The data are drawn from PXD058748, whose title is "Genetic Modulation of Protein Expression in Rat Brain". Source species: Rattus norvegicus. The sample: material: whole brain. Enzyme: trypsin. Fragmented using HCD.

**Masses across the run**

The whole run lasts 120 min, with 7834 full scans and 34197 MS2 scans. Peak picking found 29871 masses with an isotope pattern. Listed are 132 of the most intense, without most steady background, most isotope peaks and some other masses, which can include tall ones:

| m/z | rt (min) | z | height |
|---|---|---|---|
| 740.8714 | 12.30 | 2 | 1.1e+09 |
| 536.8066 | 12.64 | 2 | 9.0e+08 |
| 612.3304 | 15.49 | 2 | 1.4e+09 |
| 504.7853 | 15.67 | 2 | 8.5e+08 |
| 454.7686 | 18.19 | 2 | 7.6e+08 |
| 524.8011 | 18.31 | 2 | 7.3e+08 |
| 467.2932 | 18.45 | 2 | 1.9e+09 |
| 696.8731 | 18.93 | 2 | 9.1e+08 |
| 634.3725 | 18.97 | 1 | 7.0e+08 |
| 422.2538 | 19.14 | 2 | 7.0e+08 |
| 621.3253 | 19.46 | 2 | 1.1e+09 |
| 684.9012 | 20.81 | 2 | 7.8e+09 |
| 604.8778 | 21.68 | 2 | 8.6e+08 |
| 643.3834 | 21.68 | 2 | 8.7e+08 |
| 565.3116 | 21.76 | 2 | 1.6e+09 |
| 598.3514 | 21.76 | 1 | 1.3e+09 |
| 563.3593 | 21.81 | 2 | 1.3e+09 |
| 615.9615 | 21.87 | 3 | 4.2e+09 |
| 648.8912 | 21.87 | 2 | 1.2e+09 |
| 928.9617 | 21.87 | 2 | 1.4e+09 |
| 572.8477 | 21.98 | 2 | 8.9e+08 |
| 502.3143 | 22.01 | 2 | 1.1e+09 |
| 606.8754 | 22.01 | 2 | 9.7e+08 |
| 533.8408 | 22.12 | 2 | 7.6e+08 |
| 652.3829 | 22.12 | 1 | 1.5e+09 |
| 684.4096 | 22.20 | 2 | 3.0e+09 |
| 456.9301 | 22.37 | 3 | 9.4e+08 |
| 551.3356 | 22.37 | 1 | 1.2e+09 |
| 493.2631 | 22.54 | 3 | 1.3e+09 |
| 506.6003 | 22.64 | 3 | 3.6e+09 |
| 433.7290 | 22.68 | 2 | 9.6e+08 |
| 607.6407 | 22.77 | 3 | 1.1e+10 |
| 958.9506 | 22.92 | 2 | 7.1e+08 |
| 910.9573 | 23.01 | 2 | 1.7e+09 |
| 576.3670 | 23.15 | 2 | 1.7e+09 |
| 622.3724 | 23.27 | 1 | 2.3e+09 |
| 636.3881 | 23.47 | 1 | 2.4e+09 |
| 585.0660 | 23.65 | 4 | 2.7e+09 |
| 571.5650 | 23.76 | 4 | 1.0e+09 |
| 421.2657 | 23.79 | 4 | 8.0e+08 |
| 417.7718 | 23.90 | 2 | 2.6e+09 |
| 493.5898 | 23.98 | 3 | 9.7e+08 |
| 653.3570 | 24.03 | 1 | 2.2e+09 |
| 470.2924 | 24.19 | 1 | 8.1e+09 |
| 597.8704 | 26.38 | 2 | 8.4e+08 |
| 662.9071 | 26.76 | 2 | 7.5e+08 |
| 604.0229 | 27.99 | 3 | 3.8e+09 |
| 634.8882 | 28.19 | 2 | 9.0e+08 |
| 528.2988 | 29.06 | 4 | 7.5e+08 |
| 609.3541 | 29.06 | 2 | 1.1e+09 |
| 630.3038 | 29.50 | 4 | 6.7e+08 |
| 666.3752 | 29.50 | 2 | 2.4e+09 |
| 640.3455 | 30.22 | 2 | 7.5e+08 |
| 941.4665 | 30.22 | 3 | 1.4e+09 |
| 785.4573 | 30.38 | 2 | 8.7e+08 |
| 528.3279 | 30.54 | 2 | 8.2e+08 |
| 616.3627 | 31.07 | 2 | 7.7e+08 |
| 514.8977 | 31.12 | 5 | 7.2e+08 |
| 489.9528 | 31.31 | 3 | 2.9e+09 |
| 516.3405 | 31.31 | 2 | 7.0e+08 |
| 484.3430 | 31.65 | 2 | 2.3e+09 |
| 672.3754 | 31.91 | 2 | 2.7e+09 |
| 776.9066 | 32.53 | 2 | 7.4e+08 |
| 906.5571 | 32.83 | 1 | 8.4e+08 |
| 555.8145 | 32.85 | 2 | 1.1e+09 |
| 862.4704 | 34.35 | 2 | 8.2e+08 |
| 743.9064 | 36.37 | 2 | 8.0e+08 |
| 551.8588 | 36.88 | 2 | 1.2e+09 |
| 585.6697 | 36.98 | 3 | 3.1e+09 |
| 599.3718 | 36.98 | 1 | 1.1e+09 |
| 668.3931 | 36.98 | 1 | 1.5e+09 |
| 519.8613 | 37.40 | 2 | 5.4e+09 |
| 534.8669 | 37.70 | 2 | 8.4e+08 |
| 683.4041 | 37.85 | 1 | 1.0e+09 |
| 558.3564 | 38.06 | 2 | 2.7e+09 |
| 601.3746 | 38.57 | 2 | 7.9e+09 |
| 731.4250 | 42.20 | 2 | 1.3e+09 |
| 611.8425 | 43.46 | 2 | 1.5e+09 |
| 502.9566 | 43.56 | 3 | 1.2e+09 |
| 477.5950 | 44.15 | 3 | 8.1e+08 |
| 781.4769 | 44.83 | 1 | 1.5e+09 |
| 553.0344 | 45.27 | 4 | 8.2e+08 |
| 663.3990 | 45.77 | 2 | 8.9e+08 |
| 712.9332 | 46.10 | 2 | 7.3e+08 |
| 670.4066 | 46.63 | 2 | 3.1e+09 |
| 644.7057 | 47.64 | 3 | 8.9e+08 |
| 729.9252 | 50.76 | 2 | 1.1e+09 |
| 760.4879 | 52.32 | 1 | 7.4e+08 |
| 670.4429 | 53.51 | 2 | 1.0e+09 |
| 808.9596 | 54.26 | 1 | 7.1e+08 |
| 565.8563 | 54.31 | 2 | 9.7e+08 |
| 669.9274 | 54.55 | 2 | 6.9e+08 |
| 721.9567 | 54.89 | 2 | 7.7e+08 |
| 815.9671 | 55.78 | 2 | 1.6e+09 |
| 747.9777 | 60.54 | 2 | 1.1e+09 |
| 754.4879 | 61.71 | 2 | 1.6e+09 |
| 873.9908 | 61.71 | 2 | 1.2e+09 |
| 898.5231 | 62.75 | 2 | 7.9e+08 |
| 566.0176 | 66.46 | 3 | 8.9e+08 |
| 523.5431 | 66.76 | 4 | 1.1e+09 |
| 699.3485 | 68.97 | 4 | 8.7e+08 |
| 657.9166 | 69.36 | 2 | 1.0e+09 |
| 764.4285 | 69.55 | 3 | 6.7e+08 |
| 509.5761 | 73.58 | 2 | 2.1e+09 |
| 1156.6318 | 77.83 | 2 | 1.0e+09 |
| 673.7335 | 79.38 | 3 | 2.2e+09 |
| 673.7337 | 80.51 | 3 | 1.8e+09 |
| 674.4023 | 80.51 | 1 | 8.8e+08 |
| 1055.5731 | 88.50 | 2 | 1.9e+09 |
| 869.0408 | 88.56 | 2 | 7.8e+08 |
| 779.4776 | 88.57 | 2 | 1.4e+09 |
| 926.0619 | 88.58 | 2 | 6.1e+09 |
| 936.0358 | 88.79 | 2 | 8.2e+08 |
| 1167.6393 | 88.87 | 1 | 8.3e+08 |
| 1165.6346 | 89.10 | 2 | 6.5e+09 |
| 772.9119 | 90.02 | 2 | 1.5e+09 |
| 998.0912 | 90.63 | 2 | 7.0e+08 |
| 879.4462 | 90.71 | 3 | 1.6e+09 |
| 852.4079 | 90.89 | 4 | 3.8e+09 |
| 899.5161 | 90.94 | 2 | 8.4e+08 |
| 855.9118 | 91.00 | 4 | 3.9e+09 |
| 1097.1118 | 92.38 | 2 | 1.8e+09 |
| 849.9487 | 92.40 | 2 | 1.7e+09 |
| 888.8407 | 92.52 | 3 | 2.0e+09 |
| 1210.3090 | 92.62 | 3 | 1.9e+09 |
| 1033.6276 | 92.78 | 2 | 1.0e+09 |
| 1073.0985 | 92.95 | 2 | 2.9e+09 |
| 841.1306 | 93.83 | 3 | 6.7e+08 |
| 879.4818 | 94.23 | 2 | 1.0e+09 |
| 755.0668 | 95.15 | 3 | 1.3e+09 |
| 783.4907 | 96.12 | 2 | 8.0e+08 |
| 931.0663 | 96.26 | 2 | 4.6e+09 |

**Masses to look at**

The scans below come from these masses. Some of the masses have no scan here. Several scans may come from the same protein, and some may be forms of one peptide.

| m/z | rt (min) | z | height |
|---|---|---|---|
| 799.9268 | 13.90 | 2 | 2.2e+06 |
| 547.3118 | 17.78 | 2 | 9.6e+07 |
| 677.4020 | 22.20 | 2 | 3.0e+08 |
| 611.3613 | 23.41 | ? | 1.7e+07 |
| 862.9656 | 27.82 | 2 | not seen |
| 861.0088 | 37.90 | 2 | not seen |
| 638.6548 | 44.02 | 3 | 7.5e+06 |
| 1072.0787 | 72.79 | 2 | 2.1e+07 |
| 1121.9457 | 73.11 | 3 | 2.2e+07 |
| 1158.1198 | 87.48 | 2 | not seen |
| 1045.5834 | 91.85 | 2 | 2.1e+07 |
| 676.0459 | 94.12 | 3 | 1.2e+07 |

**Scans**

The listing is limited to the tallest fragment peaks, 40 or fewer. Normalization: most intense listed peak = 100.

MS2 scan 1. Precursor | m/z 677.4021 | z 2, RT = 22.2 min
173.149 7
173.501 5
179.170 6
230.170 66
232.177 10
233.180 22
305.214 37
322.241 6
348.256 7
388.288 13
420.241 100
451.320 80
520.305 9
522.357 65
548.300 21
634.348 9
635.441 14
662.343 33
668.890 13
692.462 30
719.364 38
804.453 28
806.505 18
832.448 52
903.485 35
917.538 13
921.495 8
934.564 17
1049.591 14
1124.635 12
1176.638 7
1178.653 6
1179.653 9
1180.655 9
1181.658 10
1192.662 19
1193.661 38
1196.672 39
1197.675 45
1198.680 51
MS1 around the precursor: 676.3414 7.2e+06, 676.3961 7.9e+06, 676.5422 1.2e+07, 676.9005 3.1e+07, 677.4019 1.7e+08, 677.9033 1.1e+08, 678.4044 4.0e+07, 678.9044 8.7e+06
Interpreted peaks:
451.320	y1 +K[+304.2071]
522.357	y2 +A
635.441	y3 +L
692.462	y4 +G
806.505	y5 +N
934.564	y6 +Q
420.241	b1 +[+304.2071]-D
548.300	b2 +Q
662.343	b3 +N
719.364	b4 +G
832.448	b5 +L
903.485	b6 +A
917.538	y6-NH3
520.305	a2
634.348	a3
804.453	a5
668.890	p-NH3++
305.214	tag ion
Leading candidate: [+304.2071]-DQNGLAK[+304.2071] (99%)

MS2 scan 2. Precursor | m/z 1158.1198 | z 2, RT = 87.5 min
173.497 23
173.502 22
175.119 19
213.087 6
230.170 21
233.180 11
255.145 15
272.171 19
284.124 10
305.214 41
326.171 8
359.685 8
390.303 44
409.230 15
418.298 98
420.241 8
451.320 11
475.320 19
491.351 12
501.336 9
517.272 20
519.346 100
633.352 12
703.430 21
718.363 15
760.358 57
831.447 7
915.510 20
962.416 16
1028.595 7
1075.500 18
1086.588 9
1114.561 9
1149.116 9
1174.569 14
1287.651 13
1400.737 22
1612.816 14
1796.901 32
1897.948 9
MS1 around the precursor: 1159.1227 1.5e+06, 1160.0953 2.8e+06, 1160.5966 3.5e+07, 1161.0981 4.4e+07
Interpreted peaks:
175.119	y1 +R
272.171	y2 +P
517.272	y5 +ASS
760.358	y7 +NE
962.416	y9 +SD
1075.500	y10 +L
1174.569	y11 +V
1287.651	y12 +I
1400.737	y13 +I
1612.816	y15 +PD
1796.901	y17 +PS
1897.948	y18 +T
418.298	b1 +[+304.2071]-L
519.346	b2 +T
703.430	b4 +PS
915.510	b6 +PD
1028.595	b7 +I
255.145	y2-NH3
501.336	b2-H2O
390.303	a1
491.351	a2
1149.116	p-H2O++
213.087	internal-PD
326.171	internal-PDI
305.214	tag ion
Leading candidate: [+304.2071]-LTPSPDIIVLSDNEASSPR (99%)

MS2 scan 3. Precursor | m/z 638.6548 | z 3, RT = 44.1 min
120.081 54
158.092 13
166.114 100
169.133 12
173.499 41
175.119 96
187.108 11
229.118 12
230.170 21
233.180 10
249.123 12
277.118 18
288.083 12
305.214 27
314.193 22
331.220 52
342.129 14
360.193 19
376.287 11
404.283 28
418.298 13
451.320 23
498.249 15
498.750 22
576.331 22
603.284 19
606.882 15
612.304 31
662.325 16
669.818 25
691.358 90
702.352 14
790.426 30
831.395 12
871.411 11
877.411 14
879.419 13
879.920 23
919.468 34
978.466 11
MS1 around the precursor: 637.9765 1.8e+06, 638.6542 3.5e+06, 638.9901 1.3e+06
Interpreted peaks:
175.119	y1 +R
331.220	y2 +R
166.114	y2++
360.193	y6++
498.249	y8++ +FE
612.304	y10++ +VE
669.818	y11++ +D
404.283	b1 +[+304.2071]-V
576.331	b3 +GD
691.358	b4 +D
790.426	b5 +V
919.468	b6 +E
158.092	y1-NH3
314.193	y2-NH3
603.284	y5-NH3
702.352	y6-NH3
831.395	y7-NH3
978.466	y8-NH3
376.287	a1
187.108	internal-VS
229.118	internal-VE
249.123	internal-EF-CO
277.118	internal-EF
288.083	internal-GDD
120.081	F immonium
305.214	tag ion
Leading candidate: [+304.2071]-VGDDVEFEVSSDRR (99%)

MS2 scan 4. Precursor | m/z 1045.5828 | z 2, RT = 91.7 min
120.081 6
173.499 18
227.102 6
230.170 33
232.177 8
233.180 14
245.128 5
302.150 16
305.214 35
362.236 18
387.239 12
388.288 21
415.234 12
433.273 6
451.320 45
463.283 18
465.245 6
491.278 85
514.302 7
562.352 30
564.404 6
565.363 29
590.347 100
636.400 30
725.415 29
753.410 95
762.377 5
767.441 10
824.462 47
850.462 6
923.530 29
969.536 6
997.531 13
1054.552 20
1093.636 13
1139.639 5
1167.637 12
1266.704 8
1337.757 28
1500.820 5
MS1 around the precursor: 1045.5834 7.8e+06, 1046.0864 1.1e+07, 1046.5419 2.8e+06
Interpreted peaks:
451.320	y1 +K[+304.2071]
565.363	y2 +N
636.400	y3 +A
767.441	y4 +M
824.462	y5 +G
923.530	y6 +V
1093.636	y8 +GI
1337.757	y10 +PF
1500.820	y11 +Y
362.236	b1 +[+304.2071]-G
491.278	b2 +E
590.347	b3 +V
753.410	b4 +Y
850.462	b5 +P
997.531	b6 +F
1054.552	b7 +G
1167.637	b8 +I
1266.704	b9 +V
463.283	a2
562.352	a3
725.415	a4
969.536	a6
1139.639	a8
245.128	internal-PF
302.150	internal-PFG
415.234	internal-PFGI
514.302	internal-PFGIV
120.081	F immonium
305.214	tag ion
Leading candidate: [+304.2071]-GEVYPFGIVGMANK[+304.2071] (99%)

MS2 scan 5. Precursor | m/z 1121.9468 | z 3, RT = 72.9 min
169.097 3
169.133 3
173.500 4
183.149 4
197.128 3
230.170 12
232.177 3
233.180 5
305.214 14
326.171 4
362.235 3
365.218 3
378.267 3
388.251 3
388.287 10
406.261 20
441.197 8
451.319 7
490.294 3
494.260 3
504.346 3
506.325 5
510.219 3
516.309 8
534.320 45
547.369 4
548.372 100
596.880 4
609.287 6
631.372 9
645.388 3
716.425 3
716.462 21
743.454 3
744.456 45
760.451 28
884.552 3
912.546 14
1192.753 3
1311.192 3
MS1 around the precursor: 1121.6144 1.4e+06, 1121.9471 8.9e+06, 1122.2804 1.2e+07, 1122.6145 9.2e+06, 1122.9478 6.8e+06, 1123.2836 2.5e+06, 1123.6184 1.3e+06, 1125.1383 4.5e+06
Interpreted peaks:
451.319	y1 +K[+304.2071]
548.372	y2 +P
760.451	y4 +PD
1192.753	y5 +K[+304.2071]
596.880	y5++
406.261	b1 +[+304.2071]-T
534.320	b2 +Q
631.372	b3 +P
744.456	b4 +I
912.546	b6 +PA
645.388	y3-H2O
516.309	b2-H2O
378.267	a1
506.325	a2
716.462	a4
884.552	a6
169.097	internal-PA
169.133	internal-PV-CO
197.128	internal-PV
326.171	internal-PVE
365.218	internal-PAPV
441.197	internal-PVED
494.260	internal-PAPVE
504.346	internal-AK[+304.2071]
609.287	internal-PAPVED
716.425	internal-AK[+304.2071]PD
305.214	tag ion
Leading candidate: [+304.2071]-TQPIPAPVEDSVSNTMEAK[+304.2071]PDPK[+304.2071] (90%)

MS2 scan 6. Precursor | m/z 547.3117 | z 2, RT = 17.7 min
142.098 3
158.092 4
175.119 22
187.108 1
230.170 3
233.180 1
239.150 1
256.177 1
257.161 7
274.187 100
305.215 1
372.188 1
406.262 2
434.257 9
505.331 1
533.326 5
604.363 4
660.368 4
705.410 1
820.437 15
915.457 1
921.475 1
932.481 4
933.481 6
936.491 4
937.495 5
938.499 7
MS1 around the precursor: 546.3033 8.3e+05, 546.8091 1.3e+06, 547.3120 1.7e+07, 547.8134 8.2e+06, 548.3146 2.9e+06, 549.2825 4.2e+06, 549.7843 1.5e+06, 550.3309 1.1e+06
Interpreted peaks:
175.119	y1 +R
274.187	y2 +V
660.368	y6
434.257	b1 +[+304.2071]-E
533.326	b2 +V
604.363	b3 +A
705.410	b4 +T
820.437	b5 +D
158.092	y1-NH3
256.177	y2-H2O
257.161	y2-NH3
372.188	y3-NH3
406.262	a1
505.331	a2
305.215	tag ion
Leading candidate: [+304.2071]-EVATDVR (99%)

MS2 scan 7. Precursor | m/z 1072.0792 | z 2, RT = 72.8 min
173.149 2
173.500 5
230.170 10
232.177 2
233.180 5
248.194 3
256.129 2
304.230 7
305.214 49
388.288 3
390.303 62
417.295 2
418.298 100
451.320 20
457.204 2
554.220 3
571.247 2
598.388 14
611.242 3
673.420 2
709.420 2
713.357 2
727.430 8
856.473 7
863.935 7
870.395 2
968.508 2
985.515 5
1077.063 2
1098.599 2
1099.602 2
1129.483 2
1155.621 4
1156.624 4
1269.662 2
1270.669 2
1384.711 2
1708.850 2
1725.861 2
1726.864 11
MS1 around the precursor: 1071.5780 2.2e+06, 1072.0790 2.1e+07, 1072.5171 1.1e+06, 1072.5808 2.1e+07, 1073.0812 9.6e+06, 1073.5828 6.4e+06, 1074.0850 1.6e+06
Interpreted peaks:
451.320	y1 +K[+304.2071]
598.388	y2 +F
727.430	y3 +E
856.473	y4 +E
985.515	y5 +E
1098.599	y6 +L
1155.621	y7 +G
1269.662	y8 +N
1725.861	y13
418.298	b1 +[+304.2071]-I
673.420	b4 +PGT
709.420	y3-H2O
1270.669	b10-NH3
390.303	a1
256.129	internal-PGT
457.204	internal-PGTSN
571.247	internal-PGTSNN
305.214	tag ion
1099.602	y6 13C
1156.624	y7 13C
Leading candidate: [+304.2071]-IPGTSNNGLEEEFK[+304.2071] (99%)

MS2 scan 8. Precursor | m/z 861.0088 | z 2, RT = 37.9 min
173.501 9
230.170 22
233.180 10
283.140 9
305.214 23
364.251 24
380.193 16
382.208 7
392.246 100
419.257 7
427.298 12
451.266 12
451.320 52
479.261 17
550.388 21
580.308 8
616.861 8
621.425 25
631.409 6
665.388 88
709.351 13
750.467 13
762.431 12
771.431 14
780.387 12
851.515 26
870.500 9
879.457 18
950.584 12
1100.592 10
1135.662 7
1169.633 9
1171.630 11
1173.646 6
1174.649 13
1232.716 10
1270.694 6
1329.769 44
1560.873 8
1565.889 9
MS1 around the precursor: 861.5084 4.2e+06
Interpreted peaks:
451.320	y1 +K[+304.2071]
550.388	y2 +V
621.425	y3 +A
750.467	y4 +E
851.515	y5 +T
950.584	y6 +V
1135.662	y8 +GQ
1232.716	y9 +P
616.861	y9++
1329.769	y10 +P
665.388	y10++
392.246	b1 +[+304.2071]-S
771.431	b5
870.500	b6 +V
1100.592	b8 +TE
1171.630	b9 +A
1270.694	b10 +V
364.251	a1
283.140	internal-PGQ
380.193	internal-PPGQ
382.208	internal-PGQV
479.261	internal-PPGQV
580.308	internal-PPGQVT
305.214	tag ion
Leading candidate: [+304.2071]-SPPGQVTEAVK[+304.2071] (99%)

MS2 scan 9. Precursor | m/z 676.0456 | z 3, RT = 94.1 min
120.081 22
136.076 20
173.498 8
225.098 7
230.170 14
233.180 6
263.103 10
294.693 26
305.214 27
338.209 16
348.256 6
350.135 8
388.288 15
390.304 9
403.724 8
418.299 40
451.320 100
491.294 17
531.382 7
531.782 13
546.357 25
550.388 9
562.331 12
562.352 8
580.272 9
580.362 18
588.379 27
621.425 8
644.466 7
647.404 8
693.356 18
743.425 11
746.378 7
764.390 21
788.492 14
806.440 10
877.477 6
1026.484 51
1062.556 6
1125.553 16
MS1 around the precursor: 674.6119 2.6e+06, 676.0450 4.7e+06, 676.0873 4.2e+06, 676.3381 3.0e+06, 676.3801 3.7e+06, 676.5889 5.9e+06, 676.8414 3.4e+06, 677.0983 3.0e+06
Interpreted peaks:
451.320	y1 +K[+304.2071]
588.379	y2 +H
294.693	y2++
338.209	y3++ +S
788.492	y4 +L
491.294	b1 +[+304.2071]-W
562.331	b2 +A
764.390	b4 +DS
1026.484	b6 +FD
1125.553	b7 +V
746.378	b4-H2O
225.098	internal-SH
263.103	internal-FD
350.135	internal-DSF
120.081	F immonium
305.214	tag ion
Leading candidate: [+304.2071]-WADSFDVLLSHK[+304.2071] (99%)

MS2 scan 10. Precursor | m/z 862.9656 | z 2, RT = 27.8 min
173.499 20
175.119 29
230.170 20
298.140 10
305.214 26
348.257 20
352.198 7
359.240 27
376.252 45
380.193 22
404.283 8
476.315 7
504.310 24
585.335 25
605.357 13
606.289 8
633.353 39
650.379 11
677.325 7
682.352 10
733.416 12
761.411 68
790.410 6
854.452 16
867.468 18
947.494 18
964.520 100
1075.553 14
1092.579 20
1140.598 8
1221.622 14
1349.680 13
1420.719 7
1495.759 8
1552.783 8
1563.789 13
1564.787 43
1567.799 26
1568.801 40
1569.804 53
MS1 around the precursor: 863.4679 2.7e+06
Interpreted peaks:
175.119	y1 +R
359.240	y3 +AL
585.335	y5 +PE
867.468	y8 +PAN
964.520	y9 +P
1092.579	y10 +Q
1221.622	y11 +E
1349.680	y12 +Q
376.252	b1 +[+304.2071]-A
504.310	b2 +Q
633.353	b3 +E
761.411	b4 +Q
1140.598	b8
682.352	y6-NH3
947.494	y9-NH3
1075.553	y10-NH3
348.257	a1
476.315	a2
605.357	a3
733.416	a4
854.452	p-NH3++
298.140	internal-PEA
380.193	internal-PPAN
606.289	internal-PPANPE
305.214	tag ion
Leading candidate: [+304.2071]-AQEQPPANPEALR (99%)

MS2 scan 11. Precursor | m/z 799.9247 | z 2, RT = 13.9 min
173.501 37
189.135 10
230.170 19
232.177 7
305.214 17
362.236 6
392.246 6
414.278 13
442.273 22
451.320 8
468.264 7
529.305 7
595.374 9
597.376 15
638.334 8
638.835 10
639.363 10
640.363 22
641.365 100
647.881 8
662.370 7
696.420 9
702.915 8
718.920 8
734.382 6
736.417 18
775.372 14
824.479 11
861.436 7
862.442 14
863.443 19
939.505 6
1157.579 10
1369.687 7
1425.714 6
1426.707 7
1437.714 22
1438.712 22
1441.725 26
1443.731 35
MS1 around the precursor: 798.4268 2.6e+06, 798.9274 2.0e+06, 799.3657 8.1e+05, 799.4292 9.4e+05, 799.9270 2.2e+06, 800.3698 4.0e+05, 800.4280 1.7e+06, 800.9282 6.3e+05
Interpreted peaks:
451.320	y1 +K[+304.2071]
595.374	y3 +GS
696.420	y4 +T
824.479	y5 +Q
939.505	y6 +D
1157.579	y8 +SM
442.273	b1 +[+304.2071]-H
529.305	b2 +S
775.372	b4 +MD
414.278	a1
305.214	tag ion
Leading candidate: [+304.2071]-HSMDQTGSK[+304.2071] (99%)

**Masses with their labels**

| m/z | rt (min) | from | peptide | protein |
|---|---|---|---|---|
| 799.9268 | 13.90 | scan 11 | [+304.2071]-HSMDQTGSK[+304.2071] | Ckap5 |
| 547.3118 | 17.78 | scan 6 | [+304.2071]-EVATDVR | Csde1 |
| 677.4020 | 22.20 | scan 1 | [+304.2071]-DQNGLAK[+304.2071] | Hnrnpa0 |
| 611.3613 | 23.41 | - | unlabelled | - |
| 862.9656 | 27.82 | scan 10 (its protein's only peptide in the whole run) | [+304.2071]-AQEQPPANPEALR | Prodh (rests on one peptide) |
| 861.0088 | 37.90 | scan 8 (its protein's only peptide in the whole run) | [+304.2071]-SPPGQVTEAVK[+304.2071] | Akr1b1 (rests on one peptide) |
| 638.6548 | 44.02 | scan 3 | [+304.2071]-VGDDVEFEVSSDRR | Csde1 |
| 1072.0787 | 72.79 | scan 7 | [+304.2071]-IPGTSNNGLEEEFK[+304.2071] | protein-tyrosine-phosphatase (A6HQ92) |
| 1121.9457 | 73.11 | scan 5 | [+304.2071]-TQPIPAPVEDSVSNTMEAK[+304.2071]PDPK[+304.2071] | Ckap5 |
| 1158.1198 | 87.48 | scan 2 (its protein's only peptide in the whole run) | [+304.2071]-LTPSPDIIVLSDNEASSPR | Gatad2b (rests on one peptide) |
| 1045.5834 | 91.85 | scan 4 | [+304.2071]-GEVYPFGIVGMANK[+304.2071] | Csde1 |
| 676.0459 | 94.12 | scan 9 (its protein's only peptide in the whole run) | [+304.2071]-WADSFDVLLSHK[+304.2071] | Rgs8 (rests on one peptide) |

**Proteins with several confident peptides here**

- Scans 3, 4 and 6: 3 peptides of Cold shock domain-containing protein E1 (Csde1, P18395). These scans cover residues 65-78, 240-246 and 629-642 of its 798 residues.
- Scans 5 and 11: 2 peptides of Cytoskeleton-associated protein 5 (Ckap5, A0A8I6ALB1). These scans cover residues 1103-1125 and 1808-1816 of its 2040 residues.